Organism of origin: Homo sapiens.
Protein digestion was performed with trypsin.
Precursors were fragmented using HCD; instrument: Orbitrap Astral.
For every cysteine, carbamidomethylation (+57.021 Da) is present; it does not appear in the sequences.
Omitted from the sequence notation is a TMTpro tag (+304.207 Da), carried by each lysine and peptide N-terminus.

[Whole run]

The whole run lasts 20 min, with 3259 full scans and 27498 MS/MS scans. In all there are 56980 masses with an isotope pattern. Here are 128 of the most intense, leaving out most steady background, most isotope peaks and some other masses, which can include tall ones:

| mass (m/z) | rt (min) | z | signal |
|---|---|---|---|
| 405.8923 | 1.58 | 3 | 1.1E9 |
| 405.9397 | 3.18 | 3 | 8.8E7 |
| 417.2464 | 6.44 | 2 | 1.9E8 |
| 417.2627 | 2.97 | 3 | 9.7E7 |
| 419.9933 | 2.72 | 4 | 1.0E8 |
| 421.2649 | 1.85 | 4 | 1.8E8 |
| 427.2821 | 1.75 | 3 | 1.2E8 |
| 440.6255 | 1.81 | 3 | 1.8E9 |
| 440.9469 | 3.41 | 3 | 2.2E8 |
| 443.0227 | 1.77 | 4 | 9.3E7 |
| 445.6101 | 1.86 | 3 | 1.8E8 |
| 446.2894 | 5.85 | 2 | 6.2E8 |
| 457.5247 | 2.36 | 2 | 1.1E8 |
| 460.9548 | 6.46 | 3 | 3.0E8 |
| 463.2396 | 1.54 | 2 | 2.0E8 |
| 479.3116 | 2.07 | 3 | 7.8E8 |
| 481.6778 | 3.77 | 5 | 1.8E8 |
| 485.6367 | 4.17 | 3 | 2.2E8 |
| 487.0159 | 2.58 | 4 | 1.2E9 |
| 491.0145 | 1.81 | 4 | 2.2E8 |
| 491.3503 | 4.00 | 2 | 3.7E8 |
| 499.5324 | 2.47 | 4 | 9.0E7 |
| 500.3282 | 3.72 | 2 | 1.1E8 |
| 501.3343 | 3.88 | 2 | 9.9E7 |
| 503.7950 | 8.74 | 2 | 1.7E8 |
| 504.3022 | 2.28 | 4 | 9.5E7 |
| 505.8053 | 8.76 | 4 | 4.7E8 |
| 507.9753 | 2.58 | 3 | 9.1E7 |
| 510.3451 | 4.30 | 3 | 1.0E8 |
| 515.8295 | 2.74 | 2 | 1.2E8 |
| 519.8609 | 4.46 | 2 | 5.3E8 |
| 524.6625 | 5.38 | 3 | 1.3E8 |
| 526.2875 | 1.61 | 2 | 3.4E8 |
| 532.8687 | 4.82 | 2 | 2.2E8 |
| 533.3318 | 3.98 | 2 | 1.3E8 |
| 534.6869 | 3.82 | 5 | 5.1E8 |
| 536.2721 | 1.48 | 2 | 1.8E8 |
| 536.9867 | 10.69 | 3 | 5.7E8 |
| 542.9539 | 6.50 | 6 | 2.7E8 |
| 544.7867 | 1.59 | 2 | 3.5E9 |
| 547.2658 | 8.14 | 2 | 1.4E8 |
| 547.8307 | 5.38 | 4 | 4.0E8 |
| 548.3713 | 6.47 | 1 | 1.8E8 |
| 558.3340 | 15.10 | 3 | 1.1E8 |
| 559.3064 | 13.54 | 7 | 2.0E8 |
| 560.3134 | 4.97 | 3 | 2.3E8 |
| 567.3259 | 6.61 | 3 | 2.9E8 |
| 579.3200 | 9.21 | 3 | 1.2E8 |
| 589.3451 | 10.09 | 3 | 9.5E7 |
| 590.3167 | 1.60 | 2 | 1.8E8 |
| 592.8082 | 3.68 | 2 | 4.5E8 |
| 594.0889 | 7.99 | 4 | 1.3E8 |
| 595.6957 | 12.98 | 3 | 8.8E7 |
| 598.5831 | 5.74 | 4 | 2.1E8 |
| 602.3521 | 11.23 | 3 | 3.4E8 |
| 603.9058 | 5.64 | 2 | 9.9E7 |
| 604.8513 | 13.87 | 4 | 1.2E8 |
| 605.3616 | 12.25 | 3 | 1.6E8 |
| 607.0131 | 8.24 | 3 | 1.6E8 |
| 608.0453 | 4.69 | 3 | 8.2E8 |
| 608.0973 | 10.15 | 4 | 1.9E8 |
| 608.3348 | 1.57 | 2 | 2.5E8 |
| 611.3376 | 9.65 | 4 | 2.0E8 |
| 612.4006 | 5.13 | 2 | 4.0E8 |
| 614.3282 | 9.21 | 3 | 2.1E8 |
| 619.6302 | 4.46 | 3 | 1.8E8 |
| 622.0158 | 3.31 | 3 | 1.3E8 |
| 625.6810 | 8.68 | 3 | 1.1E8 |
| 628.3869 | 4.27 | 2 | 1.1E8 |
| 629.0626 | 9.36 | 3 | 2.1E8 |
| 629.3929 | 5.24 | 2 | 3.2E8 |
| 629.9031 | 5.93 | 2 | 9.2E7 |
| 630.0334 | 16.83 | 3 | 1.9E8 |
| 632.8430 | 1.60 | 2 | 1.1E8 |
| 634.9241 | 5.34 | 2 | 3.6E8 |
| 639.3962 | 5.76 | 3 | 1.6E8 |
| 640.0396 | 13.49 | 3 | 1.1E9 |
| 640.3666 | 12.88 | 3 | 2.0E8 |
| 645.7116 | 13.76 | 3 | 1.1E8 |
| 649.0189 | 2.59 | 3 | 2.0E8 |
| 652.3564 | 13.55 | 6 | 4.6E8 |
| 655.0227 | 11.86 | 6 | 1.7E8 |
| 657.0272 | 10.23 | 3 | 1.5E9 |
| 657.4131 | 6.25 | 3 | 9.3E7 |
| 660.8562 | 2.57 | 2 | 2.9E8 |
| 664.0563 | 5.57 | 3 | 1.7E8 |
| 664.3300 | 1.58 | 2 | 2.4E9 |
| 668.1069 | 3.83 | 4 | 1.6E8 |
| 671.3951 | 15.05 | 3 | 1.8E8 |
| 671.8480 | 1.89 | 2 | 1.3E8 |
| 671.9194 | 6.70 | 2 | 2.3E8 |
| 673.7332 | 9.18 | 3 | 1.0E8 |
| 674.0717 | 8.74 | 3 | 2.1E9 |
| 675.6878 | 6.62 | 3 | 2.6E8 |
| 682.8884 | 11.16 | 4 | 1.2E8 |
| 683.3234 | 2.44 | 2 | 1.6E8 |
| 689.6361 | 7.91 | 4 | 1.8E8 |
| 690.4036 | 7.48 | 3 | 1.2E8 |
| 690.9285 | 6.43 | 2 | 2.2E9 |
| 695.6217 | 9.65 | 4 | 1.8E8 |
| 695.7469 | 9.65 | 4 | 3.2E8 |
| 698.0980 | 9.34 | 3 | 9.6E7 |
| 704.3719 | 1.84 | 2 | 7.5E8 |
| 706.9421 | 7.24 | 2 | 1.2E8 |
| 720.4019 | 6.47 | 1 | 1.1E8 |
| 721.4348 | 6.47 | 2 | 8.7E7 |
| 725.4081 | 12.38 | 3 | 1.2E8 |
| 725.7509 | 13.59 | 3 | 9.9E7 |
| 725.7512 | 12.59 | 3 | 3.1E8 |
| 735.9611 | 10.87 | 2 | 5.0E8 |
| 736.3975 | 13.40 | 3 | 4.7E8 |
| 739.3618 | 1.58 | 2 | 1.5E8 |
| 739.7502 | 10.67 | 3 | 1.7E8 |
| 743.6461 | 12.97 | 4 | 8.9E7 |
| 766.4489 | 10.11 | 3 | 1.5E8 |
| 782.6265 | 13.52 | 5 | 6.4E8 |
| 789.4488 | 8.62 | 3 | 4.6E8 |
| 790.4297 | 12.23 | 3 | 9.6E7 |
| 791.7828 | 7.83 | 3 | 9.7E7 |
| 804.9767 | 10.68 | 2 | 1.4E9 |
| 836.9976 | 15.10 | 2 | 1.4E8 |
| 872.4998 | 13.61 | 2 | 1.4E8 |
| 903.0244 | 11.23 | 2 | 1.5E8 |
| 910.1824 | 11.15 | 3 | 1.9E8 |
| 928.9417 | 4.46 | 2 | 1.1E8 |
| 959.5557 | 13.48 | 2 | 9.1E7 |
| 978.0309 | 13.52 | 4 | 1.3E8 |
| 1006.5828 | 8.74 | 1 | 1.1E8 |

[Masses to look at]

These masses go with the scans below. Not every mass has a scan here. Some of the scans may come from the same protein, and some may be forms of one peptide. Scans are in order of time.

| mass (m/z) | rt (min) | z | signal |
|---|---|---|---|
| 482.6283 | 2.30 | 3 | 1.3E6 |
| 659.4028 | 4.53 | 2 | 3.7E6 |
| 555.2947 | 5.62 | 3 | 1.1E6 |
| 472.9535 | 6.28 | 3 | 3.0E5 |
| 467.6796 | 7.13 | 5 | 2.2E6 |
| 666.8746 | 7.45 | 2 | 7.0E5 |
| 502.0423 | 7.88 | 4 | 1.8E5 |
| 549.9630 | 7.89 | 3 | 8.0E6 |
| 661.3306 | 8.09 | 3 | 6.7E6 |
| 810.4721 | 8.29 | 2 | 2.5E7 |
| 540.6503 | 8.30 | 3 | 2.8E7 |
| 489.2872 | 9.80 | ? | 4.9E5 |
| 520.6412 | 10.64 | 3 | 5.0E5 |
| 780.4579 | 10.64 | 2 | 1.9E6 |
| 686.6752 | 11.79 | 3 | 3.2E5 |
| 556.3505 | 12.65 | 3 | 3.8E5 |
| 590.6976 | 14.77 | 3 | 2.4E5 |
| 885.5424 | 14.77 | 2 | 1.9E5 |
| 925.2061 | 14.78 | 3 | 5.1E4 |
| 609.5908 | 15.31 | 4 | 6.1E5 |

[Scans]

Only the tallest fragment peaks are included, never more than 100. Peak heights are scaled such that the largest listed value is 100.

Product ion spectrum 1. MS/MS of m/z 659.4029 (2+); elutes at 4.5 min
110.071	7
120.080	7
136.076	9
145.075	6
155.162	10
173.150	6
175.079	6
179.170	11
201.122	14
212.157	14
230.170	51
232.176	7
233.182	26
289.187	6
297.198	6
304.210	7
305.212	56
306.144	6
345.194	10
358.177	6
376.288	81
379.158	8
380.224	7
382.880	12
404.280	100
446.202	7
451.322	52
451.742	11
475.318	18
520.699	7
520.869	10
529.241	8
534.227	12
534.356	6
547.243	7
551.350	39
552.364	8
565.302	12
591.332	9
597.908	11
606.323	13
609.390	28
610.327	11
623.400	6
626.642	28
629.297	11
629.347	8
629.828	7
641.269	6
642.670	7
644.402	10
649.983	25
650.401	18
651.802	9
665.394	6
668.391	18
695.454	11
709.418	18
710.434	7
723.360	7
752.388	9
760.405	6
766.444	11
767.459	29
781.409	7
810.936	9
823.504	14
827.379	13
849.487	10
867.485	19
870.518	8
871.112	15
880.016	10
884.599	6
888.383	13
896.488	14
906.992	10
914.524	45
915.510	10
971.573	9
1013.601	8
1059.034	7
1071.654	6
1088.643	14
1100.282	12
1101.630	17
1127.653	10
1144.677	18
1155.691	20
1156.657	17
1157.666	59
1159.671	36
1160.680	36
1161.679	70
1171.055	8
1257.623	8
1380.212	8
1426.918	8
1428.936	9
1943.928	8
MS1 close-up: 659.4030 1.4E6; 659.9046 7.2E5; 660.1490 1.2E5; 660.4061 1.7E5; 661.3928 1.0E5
Sequence: VFGTTGK
Match confidence: moderate, 70%
Other candidates: VFGTGTK - very weak, 25%
Protein: Sodium-coupled neutral amino acid symporter 1 (SLC38A1, Q9H2H9), if the peptide is right
Peaks accounted for, assuming the first:
451.322  y1
609.390  y3
710.434  y4
767.459  y5
914.524  y6
404.280  b1
551.350  b2
709.418  b4
867.485  b6
849.487  b6-H2O
376.288  a1
650.401  precursor-H2O 2+
306.144  int(FGT)
120.080  immonium F
305.212  whole tag

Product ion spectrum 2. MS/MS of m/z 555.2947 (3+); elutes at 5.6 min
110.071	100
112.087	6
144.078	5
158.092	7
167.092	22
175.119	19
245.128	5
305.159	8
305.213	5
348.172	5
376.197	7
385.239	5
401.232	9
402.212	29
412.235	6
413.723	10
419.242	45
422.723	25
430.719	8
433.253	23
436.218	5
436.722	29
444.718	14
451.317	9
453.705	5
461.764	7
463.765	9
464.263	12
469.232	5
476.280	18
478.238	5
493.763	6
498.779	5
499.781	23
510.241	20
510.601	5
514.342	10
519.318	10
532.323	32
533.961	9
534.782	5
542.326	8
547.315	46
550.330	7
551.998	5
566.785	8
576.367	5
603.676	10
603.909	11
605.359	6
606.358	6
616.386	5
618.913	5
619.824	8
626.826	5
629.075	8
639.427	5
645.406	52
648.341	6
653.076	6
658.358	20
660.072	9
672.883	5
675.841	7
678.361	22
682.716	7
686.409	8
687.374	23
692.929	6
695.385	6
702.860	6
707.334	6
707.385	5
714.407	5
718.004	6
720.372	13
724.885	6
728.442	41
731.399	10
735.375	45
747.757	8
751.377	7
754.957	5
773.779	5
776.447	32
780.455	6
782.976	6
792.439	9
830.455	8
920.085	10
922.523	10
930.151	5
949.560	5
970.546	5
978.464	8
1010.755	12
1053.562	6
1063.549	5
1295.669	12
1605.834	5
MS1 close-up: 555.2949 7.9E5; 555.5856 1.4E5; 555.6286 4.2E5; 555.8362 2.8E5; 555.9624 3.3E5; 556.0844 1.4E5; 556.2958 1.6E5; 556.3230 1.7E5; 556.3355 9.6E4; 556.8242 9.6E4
Sequence: GGGAMGHM(ox)LLPFR
Match confidence: strong, 95%
Protein: Epimerase family protein SDR39U1 (SDR39U1, Q9NRG7)
Peaks accounted for:
175.119  y1
419.242  y3
532.323  y4
645.406  y5
792.439  y6
493.763  y8 2+
476.280  b3
547.315  b4
678.361  b5
735.375  b6
436.722  b7 2+
510.241  b8 2+
566.785  b9 2+
158.092  y1-NH3
305.159  y2-NH3
401.232  y3-H2O
402.212  y3-NH3
728.442  y6-CH4SO
922.523  y8-CH4SO
461.764  y8-CH4SO 2+
1053.562  y9-CH4SO
519.318  a4
707.385  a6
533.961  precursor-CH4SO 3+
245.128  int(PF)
110.071  immonium H
112.087  immonium R-NH3
305.213  whole tag

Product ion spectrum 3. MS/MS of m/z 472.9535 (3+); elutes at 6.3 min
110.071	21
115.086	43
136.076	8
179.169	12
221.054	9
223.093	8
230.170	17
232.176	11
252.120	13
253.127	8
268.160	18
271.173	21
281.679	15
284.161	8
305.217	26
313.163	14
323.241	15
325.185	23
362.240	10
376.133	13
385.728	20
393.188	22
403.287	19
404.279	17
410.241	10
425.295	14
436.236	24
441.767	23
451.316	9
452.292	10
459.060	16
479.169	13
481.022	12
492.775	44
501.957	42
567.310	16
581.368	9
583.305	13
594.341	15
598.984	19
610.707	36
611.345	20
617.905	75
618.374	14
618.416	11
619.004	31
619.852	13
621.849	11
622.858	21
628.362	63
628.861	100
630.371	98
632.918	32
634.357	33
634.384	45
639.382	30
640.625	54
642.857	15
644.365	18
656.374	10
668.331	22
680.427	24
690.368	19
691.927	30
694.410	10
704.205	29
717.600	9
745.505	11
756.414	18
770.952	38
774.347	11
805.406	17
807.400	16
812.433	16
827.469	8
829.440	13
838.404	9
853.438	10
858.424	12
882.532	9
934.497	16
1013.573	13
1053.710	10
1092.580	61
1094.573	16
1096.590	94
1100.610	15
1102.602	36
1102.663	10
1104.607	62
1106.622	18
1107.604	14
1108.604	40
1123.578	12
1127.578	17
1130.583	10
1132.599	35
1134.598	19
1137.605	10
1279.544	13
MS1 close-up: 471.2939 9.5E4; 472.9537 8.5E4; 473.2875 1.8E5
Sequence: VMLGNFK
Match confidence: moderate, 70%
Protein: Probable inactive serine protease 37 (PRSS37, A4D1T9), if the peptide is right
Peaks accounted for:
451.316  y1
882.532  y5
441.767  y5 2+
1013.573  y6
404.279  b1
694.410  y3-H2O

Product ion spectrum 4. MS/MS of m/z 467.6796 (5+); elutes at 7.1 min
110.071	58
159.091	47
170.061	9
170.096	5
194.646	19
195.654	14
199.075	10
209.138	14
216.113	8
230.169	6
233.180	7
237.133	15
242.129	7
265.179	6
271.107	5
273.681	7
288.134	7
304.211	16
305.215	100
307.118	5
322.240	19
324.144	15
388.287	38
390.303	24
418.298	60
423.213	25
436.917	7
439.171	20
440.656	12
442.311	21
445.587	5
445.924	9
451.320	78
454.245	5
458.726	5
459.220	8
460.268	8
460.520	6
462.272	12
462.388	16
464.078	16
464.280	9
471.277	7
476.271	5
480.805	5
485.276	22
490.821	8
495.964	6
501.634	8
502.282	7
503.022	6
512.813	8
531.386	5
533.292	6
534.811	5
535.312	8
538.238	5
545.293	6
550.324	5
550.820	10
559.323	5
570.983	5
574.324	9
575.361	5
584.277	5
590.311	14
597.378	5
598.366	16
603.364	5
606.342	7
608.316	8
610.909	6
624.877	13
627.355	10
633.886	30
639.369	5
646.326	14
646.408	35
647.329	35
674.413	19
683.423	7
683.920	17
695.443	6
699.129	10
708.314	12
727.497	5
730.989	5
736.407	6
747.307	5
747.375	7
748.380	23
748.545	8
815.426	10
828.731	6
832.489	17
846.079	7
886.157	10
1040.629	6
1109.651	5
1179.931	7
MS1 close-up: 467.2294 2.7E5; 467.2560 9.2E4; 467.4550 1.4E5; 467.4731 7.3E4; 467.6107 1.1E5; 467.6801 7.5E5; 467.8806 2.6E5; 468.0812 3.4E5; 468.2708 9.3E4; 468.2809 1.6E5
Sequence: ILDWHVANTD(-h2o)KK
Match confidence: moderate, 75%
Other candidates: ILDWHVANT(-h2o)DKK - very weak, 15%
Protein: Transaldolase (TALDO1, P37837)
Peaks accounted for, assuming the first:
451.320  y1
442.311  y2 2+
490.821  y3 2+
598.366  y5 2+
633.886  y6 2+
683.423  y7 2+
501.634  y8 3+
418.298  b1
531.386  b2
646.408  b3
832.489  b4
485.276  b5 2+
534.811  b6 2+
627.355  b8 2+
624.877  y6-H2O 2+
674.413  y7-H2O 2+
476.271  b5-H2O 2+
390.303  a1
464.078  precursor-H2O 5+
423.213  int(WHV)
439.171  int(DWH)
538.238  int(DWHV)
110.071  immonium H
159.091  immonium W
305.215  whole tag
464.280  precursor-H2O 5+ 13C

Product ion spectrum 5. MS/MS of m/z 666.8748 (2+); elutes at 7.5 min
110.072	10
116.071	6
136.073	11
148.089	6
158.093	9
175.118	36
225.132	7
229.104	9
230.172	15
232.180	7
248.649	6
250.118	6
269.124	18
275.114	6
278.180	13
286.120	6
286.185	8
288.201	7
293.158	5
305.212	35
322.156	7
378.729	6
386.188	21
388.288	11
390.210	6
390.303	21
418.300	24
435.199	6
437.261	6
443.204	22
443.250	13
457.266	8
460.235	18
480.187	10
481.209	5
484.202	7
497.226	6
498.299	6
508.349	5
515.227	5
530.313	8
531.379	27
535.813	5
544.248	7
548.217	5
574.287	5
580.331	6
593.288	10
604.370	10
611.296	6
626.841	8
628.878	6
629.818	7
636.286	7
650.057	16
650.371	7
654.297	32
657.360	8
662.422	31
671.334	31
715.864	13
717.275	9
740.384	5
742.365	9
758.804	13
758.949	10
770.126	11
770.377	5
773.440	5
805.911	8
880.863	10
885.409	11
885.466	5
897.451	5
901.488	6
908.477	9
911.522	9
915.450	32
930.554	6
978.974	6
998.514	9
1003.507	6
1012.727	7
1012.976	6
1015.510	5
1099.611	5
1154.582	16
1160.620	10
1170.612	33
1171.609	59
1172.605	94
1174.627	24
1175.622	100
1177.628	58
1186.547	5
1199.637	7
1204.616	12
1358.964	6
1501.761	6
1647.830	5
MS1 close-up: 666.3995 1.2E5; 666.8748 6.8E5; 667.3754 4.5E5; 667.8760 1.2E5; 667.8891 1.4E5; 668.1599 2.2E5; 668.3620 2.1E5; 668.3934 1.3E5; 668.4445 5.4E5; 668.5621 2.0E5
Sequence: LLMPNGPMR
Match confidence: very strong, 99%
Protein: Proliferation-associated protein 2G4 (PA2G4, Q9UQ80)
Peaks accounted for:
175.118  y1
460.235  y4
574.287  y5
671.334  y6
915.450  y8
418.300  b1
531.379  b2
662.422  b3
930.554  b6
158.093  y1-NH3
386.188  y3-NH3
443.204  y4-NH3
654.297  y6-NH3
390.303  a1
269.124  int(PNG)

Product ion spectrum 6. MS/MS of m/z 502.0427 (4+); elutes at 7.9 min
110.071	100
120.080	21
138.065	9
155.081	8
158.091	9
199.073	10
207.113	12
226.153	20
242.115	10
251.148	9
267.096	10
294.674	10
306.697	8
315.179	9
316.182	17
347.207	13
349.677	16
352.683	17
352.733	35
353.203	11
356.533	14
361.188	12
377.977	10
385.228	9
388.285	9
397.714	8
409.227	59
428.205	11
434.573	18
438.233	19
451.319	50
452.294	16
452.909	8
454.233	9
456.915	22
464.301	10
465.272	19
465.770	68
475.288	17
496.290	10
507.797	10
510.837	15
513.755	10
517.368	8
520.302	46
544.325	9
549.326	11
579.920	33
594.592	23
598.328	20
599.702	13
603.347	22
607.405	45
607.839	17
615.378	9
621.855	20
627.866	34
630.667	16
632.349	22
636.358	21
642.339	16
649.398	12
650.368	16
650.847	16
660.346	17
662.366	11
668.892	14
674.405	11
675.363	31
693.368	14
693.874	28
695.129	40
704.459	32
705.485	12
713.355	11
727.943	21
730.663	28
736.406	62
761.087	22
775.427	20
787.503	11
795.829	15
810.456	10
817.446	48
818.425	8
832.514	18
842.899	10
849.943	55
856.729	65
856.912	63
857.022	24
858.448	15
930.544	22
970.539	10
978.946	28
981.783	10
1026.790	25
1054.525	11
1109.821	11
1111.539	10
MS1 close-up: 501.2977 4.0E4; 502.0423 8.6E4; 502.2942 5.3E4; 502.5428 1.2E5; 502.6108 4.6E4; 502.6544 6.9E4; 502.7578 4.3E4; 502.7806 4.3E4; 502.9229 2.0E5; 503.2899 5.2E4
Sequence: FHVELHFSPGVK
Match confidence: strong, 95%
Protein: Inositol hexakisphosphate and diphosphoinositol-pentakisphosphate kinase 1 (PPIP5K1, Q6PFW1)
Peaks accounted for:
451.319  y1
607.405  y3
704.459  y4
352.733  y4 2+
817.446  b4
409.227  b4 2+
930.544  b5
465.770  b5 2+
356.533  b6 3+
607.839  b7 2+
434.573  b8 3+
650.368  y9-H2O 2+
642.339  b8-H2O 2+
242.115  int(SPG)
110.071  immonium H
120.080  immonium F

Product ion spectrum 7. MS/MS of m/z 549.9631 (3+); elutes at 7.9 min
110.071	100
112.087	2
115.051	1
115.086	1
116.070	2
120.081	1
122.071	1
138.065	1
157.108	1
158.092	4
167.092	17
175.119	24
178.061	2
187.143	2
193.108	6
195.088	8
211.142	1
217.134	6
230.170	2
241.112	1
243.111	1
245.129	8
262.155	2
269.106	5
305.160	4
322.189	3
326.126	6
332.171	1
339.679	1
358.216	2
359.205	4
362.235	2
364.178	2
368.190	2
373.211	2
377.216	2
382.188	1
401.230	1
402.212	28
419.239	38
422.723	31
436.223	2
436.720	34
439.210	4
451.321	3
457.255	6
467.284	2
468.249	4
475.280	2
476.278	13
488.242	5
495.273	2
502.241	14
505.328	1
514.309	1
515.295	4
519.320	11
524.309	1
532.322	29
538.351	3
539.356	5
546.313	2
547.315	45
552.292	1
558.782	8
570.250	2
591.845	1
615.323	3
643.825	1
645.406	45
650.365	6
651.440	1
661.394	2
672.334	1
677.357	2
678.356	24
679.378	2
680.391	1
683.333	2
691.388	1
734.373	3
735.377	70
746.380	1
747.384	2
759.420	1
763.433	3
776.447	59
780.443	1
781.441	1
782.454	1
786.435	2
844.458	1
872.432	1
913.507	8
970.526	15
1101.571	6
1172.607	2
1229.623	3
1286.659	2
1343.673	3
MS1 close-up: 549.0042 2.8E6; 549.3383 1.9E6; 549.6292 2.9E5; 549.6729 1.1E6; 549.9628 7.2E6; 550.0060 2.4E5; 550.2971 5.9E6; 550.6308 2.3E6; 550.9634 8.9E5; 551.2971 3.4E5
Relative to scan 2, the neutral mass is about 15.99 Da lighter. Recurring here: scan 2's b4, b5, b6, b7 2+, y1, y3, y4 and y5. Shifted by that mass, divided by the ion's charge: that scan's b8 2+ to 502.241, b9 2+ to 558.782, y6 to 776.447.
Sequence: GGGAMGHMLLPFR
Match confidence: very strong, 99%
Protein: Epimerase family protein SDR39U1 (SDR39U1, Q9NRG7)
Peaks accounted for:
175.119  y1
322.189  y2
419.239  y3
532.322  y4
645.406  y5
776.447  y6
913.507  y7
457.255  y7 2+
970.526  y8
1101.571  y9
1172.607  y10
1286.659  y12
643.825  y12 2+
362.235  b1
476.278  b3
547.315  b4
678.356  b5
735.377  b6
872.432  b7
436.720  b7 2+
502.241  b8 2+
558.782  b9 2+
615.323  b10 2+
157.108  y1-H2O
158.092  y1-NH3
305.160  y2-NH3
401.230  y3-H2O
402.212  y3-NH3
514.309  y4-H2O
515.295  y4-NH3
759.420  y6-NH3
519.320  a4
115.051  int(GG)
167.092  int(GH-CO)
195.088  int(GH)
211.142  int(LP)
217.134  int(ML-CO)
241.112  int(HM-CO)
245.129  int(ML)
269.106  int(HM)
326.126  int(MGH)
358.216  int(MLL)
382.188  int(HML)
439.210  int(GHML)
495.273  int(HMLL)
110.071  immonium H
112.087  immonium R-NH3
120.081  immonium F

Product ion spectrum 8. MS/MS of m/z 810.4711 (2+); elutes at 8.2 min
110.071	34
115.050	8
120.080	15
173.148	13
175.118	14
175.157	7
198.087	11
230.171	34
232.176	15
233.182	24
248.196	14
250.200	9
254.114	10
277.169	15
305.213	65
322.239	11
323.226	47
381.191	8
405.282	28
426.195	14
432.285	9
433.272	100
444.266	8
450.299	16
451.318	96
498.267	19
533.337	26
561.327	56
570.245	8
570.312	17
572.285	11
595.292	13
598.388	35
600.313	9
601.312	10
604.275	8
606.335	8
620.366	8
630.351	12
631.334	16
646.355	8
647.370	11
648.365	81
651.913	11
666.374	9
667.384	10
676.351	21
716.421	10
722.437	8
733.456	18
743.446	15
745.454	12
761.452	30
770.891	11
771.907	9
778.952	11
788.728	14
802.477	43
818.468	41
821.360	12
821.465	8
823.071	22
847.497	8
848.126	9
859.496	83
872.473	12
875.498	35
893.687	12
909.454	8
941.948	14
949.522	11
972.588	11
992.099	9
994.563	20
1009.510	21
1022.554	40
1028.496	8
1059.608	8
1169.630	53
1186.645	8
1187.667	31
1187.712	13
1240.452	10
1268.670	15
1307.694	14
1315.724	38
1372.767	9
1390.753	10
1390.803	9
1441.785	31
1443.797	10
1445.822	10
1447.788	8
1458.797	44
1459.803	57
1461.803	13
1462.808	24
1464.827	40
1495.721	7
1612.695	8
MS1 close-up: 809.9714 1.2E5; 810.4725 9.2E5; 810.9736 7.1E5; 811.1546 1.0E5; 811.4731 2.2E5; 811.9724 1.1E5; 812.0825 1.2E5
Sequence: QQSLGGFFK
Match confidence: very strong, 99%
Protein: Breast carcinoma-amplified sequence 1 (BCAS1, O75363)
Peaks accounted for:
451.318  y1
598.388  y2
745.454  y3
802.477  y4
859.496  y5
972.588  y6
1059.608  y7
1187.667  y8
433.272  b1
561.327  b2
648.365  b3
761.452  b4
818.468  b5
875.498  b6
1022.554  b7
1169.630  b8
630.351  b3-H2O
631.334  b3-NH3
743.446  b4-H2O
405.282  a1
533.337  a2
620.366  a3
733.456  a4
847.497  a6
994.563  a7
115.050  int(GG)
120.080  immonium F
305.213  whole tag

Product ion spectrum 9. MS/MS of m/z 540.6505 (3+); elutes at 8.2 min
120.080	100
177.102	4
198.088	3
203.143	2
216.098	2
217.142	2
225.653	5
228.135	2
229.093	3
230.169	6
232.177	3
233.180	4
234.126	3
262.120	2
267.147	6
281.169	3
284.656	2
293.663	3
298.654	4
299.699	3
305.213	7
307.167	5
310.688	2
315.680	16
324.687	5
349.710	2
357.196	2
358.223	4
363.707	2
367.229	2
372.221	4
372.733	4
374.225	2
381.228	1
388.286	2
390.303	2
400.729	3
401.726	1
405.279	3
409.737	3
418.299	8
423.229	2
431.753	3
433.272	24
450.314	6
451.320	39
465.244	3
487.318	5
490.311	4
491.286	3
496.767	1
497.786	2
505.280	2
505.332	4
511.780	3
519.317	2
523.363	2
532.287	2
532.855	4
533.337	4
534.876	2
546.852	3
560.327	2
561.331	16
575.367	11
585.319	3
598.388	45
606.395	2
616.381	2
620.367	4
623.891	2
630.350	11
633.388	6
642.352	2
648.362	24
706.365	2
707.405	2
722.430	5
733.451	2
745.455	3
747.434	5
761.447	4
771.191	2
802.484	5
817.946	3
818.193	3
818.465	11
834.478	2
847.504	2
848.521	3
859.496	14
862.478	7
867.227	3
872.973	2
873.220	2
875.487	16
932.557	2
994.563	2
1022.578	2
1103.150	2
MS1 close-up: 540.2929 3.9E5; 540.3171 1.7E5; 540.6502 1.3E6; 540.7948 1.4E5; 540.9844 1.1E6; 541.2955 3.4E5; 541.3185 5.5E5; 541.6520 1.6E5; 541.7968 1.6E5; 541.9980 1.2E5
Same neutral mass as scan 8, in a different charge state and at about the same time. The peaks in common include scan 8's b4, b5, b6, y1, y2, y3, y4 and y5.
Sequence: QQSLGGFFK
Match confidence: very strong, 99%
Protein: Breast carcinoma-amplified sequence 1 (BCAS1, O75363)
Peaks accounted for:
451.320  y1
598.388  y2
299.699  y2 2+
745.455  y3
802.484  y4
859.496  y5
433.272  b1
561.331  b2
648.362  b3
761.447  b4
818.465  b5
875.487  b6
630.350  b3-H2O
405.279  a1
533.337  a2
620.367  a3
733.451  a4
198.088  int(QS-H2O)
216.098  int(QS)
228.135  int(LGG)
262.120  int(GGF)
120.080  immonium F
305.213  whole tag

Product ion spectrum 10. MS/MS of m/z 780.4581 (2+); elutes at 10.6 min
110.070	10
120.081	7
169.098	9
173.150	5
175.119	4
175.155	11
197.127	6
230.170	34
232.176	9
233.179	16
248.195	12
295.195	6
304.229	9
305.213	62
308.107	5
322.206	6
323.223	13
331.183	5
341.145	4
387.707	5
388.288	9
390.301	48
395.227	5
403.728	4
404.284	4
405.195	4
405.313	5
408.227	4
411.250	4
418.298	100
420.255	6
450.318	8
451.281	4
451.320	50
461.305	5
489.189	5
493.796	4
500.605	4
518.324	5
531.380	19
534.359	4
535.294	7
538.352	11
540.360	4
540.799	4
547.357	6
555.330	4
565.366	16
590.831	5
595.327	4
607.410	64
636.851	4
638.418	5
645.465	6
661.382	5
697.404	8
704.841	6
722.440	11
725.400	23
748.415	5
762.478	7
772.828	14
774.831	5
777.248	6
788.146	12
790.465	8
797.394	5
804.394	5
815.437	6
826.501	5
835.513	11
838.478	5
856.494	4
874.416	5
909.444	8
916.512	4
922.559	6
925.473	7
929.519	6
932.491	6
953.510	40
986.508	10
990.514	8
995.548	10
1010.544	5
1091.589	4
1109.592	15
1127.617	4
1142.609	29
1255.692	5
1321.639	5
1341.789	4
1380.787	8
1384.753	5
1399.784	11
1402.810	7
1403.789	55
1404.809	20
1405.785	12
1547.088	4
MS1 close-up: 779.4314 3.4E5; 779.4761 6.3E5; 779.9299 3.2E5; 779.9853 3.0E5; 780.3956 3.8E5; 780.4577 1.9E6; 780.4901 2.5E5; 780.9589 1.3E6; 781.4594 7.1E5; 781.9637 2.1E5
Sequence: IFCLDGVK
Match confidence: very strong, 99%
Protein: Nicotinamide N-methyltransferase (NNMT, P40261)
Peaks accounted for:
451.320  y1
607.410  y3
722.440  y4
835.513  y5
995.548  y6
1142.609  y7
418.298  b1
565.366  b2
725.400  b3
838.478  b4
953.510  b5
1010.544  b6
1109.592  b7
547.357  b2-H2O
1091.589  b7-H2O
390.301  a1
697.404  a3
120.081  immonium F
305.213  whole tag

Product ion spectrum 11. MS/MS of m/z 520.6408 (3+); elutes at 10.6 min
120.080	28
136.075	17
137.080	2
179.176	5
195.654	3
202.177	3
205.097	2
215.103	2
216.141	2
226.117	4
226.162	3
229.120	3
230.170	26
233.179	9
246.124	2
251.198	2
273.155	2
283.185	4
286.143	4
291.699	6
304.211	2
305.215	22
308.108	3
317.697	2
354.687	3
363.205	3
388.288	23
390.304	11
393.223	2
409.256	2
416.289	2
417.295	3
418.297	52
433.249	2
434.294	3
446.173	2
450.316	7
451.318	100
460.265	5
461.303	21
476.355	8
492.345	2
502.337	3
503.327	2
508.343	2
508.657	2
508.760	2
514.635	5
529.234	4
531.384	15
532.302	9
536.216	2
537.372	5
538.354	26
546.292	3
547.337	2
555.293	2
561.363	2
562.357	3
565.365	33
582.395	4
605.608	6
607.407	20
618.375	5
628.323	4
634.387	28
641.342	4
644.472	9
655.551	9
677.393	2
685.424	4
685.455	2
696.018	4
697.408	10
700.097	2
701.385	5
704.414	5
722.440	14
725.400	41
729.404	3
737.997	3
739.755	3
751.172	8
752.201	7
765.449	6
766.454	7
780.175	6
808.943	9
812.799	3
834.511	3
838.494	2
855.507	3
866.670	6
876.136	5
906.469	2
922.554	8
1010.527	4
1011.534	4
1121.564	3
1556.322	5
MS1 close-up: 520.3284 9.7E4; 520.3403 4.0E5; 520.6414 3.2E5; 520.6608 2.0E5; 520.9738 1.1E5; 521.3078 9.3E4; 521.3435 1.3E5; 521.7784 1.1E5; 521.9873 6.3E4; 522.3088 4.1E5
The same neutral mass as scan 10, in a different charge state and at about the same time. The peaks in common include that scan's b1, b2, b3, b6, y1, y3 and y4.
Sequence: IFCLDGVK
Match confidence: very strong, 99%
Protein: Nicotinamide N-methyltransferase (NNMT, P40261)
Peaks accounted for:
451.318  y1
226.162  y1 2+
607.407  y3
304.211  y3 2+
722.440  y4
418.297  b1
565.365  b2
725.400  b3
1010.527  b6
434.294  y1-NH3
704.414  y4-H2O
409.256  y5-H2O 2+
390.304  a1
537.372  a2
697.408  a3
514.635  precursor-H2O 3+
308.108  int(FC)
536.216  int(FCLD)
120.080  immonium F
305.215  whole tag
1011.534  b6 13C

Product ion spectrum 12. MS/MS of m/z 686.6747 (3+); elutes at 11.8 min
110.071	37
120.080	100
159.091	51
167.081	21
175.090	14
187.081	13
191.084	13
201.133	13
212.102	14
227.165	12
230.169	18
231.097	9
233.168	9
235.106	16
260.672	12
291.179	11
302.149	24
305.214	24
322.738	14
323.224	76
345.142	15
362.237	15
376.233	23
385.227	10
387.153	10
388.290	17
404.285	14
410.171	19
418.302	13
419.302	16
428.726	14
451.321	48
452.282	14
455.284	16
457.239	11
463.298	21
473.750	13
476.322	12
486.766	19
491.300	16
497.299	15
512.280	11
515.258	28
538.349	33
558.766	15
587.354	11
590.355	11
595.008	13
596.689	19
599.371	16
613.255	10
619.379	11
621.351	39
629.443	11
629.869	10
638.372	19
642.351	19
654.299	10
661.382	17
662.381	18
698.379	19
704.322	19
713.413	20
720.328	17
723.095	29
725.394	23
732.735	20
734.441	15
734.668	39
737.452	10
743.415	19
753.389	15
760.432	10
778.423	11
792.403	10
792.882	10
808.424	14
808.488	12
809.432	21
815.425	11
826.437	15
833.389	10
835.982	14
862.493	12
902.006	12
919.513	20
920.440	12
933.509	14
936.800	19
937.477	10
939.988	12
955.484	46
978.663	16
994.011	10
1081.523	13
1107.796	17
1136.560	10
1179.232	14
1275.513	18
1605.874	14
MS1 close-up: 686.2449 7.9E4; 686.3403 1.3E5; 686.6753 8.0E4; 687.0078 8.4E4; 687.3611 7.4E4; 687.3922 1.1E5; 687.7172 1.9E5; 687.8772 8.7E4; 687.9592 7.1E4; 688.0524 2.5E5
Sequence: WFSTEWSMCSK selected as M+1
Match confidence: very strong, 99%
Protein: Thrombospondin type-1 domain-containing protein 4 (THSD4, Q6ZMP0)
Peaks accounted for:
451.321  y1
538.349  y2
698.379  y3
491.300  b1
638.372  b2
725.394  b3
826.437  b4
955.484  b5
260.672  y2-H2O 2+
808.424  b4-H2O
937.477  b5-H2O
463.298  a1
120.080  immonium F
159.091  immonium W
305.214  whole tag
809.432  b4-H2O 13C

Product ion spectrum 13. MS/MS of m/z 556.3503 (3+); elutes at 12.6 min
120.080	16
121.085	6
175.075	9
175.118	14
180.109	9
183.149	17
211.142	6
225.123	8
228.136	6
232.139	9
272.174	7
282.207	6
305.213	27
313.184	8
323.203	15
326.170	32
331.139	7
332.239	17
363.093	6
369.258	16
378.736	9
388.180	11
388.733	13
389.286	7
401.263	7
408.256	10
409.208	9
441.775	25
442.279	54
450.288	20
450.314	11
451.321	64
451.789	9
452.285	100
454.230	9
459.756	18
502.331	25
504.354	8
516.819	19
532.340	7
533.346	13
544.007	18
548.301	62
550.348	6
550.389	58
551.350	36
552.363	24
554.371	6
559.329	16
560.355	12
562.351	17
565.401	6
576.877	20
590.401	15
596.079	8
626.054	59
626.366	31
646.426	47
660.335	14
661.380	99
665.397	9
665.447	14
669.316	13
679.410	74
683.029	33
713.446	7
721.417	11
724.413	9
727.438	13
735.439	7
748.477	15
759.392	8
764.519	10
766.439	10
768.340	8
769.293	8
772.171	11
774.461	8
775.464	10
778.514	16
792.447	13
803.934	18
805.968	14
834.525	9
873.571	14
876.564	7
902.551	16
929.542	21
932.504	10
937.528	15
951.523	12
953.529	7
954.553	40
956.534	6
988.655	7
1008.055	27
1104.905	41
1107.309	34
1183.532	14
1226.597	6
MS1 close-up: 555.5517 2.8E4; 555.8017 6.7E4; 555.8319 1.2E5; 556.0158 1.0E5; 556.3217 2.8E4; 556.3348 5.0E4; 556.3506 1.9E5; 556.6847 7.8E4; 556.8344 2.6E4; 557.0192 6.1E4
Sequence: FVQPLDLVK
Match confidence: very strong, 99%
Protein: Mitochondrial 2-oxoglutarate/malate carrier protein (SLC25A11, Q02978)
Peaks accounted for:
451.321  y1
550.389  y2
332.239  y3 2+
778.514  y4
988.655  y6
452.285  b1
551.350  b2
679.410  b3
873.571  y5-H2O
533.346  b2-H2O
550.348  precursor-H2O 3+
326.170  int(PLD)
454.230  int(QPLD)
120.080  immonium F
305.213  whole tag

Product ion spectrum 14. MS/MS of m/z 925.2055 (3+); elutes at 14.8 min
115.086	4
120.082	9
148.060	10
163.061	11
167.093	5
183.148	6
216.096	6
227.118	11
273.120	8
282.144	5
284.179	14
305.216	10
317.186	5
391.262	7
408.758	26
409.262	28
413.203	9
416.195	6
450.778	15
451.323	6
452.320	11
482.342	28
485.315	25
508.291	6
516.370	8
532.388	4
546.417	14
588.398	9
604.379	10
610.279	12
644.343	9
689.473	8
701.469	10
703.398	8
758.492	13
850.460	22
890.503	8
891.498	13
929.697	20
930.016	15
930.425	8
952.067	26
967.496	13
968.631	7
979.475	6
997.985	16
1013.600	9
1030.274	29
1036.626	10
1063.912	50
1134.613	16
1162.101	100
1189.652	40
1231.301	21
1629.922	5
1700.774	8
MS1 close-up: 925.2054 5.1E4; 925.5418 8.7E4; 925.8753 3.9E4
Sequence: LVAVETNLASLENFPIGHLK
Match confidence: strong, 85%
Protein: Toll-like receptor 4 (TLR4, O00206)
Peaks accounted for:
451.323  y1
701.469  y3
758.492  y4
968.631  y6
1629.922  y12
1013.600  b7-H2O
120.082  immonium F
305.216  whole tag

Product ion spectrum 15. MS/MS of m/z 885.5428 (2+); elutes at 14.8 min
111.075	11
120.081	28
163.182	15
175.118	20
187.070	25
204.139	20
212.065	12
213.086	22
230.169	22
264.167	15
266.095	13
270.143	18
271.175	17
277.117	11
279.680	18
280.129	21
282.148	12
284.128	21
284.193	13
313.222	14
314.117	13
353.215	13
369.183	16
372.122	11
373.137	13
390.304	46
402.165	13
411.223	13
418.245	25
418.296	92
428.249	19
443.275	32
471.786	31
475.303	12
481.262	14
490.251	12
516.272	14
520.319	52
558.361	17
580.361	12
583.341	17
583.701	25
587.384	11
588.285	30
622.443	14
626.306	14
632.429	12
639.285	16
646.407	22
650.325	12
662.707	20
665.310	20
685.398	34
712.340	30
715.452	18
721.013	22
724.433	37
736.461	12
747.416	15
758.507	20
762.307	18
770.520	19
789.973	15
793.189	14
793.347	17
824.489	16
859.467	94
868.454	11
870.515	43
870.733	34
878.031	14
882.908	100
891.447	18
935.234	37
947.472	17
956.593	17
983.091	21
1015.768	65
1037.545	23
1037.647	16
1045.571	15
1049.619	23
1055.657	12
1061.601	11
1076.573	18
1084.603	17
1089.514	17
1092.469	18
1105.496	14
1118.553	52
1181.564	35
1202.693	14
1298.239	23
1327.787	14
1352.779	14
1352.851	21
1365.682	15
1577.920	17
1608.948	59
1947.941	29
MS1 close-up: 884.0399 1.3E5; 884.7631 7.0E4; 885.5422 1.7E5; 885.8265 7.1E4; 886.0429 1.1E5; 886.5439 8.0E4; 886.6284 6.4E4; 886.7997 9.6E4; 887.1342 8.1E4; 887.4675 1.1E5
Sequence: LPAEVAGLSQVLLR
Match confidence: strong, 90%
Protein: Protein O-mannosyl-transferase 2 (POMT2, Q9UKY4)
Peaks accounted for:
175.118  y1
715.452  y6
443.275  y8 2+
956.593  y9
1352.779  y13
418.296  b1
1055.657  b8
271.175  y2-NH3
1037.647  b8-H2O
390.304  a1

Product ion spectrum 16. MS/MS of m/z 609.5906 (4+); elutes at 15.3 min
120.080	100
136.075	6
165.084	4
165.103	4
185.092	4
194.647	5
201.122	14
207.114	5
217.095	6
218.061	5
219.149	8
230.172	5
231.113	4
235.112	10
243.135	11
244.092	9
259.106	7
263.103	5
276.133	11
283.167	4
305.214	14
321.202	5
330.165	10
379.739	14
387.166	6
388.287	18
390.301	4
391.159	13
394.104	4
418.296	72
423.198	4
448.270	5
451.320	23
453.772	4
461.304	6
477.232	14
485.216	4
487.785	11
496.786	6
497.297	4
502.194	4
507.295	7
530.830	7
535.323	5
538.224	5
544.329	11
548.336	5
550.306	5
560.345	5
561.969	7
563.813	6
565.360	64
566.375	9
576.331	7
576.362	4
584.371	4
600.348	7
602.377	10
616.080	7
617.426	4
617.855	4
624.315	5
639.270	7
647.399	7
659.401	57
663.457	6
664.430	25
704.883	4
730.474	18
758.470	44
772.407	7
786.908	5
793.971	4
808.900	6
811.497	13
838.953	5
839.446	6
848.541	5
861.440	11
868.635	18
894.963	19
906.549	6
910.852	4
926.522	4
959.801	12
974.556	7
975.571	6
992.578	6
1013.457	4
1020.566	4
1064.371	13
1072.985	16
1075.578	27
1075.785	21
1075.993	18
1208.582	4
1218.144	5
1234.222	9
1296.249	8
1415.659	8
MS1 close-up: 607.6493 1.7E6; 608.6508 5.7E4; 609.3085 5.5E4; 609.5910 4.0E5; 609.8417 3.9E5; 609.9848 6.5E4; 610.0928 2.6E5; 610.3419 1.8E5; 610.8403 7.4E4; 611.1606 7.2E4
Sequence: LPSGVFSLEFQDFVNK
Match confidence: very strong, 99%
Protein: Dual specificity mitogen-activated protein kinase kinase 1 (MAP2K1, Q02750)
Peaks accounted for:
451.320  y1
565.360  y2
664.430  y3
811.497  y4
926.522  y5
839.446  y11 2+
418.296  b1
602.377  b3
659.401  b4
758.470  b5
992.578  b7
548.336  y2-NH3
647.399  y3-NH3
584.371  b3-H2O
974.556  b7-H2O
390.301  a1
730.474  a5
185.092  int(PS)
201.122  int(SL)
243.135  int(LE)
244.092  int(QD)
263.103  int(DF)
276.133  int(FQ)
330.165  int(SLE)
391.159  int(FQD)
477.232  int(FSLE)
538.224  int(FQDF)
120.080  immonium F
305.214  whole tag

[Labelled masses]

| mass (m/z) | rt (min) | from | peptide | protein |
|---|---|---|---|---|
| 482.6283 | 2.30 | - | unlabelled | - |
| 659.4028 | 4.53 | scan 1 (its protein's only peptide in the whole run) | VFGTTGK (uncertain) | SLC38A1, if the peptide is right (rests on one peptide) |
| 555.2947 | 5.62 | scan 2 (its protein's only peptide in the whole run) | GGGAMGHM(ox)LLPFR | SDR39U1 (rests on one peptide) |
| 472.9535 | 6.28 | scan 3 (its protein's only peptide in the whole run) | VMLGNFK (uncertain) | PRSS37, if the peptide is right (rests on one peptide) |
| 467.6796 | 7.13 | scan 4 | ILDWHVANTD(-h2o)KK (site uncertain) | TALDO1 |
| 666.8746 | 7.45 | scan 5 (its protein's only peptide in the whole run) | LLMPNGPMR | PA2G4 (rests on one peptide) |
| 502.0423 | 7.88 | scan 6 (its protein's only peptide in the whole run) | FHVELHFSPGVK | PPIP5K1 (rests on one peptide) |
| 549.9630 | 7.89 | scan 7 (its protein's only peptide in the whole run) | GGGAMGHMLLPFR | SDR39U1 (rests on one peptide) |
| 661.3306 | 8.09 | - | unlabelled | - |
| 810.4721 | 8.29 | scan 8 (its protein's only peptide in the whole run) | QQSLGGFFK | BCAS1 (rests on one peptide) |
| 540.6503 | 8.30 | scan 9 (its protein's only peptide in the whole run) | QQSLGGFFK | BCAS1 (rests on one peptide) |
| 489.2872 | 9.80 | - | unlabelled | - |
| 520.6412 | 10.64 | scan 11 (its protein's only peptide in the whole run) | IFCLDGVK | NNMT (rests on one peptide) |
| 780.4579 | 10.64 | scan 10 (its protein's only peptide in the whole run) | IFCLDGVK | NNMT (rests on one peptide) |
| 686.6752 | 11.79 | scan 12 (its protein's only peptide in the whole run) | WFSTEWSMCSK selected as M+1 | THSD4 (rests on one peptide) |
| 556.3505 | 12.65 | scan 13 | FVQPLDLVK | SLC25A11 |
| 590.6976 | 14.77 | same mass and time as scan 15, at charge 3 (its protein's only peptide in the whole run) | LPAEVAGLSQVLLR | POMT2 (rests on one peptide) |
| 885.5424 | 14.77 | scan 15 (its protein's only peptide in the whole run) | LPAEVAGLSQVLLR | POMT2 (rests on one peptide) |
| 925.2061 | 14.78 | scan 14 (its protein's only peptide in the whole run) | LVAVETNLASLENFPIGHLK | TLR4 (rests on one peptide) |
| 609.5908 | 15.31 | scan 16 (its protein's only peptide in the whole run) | LPSGVFSLEFQDFVNK | MAP2K1 (rests on one peptide) |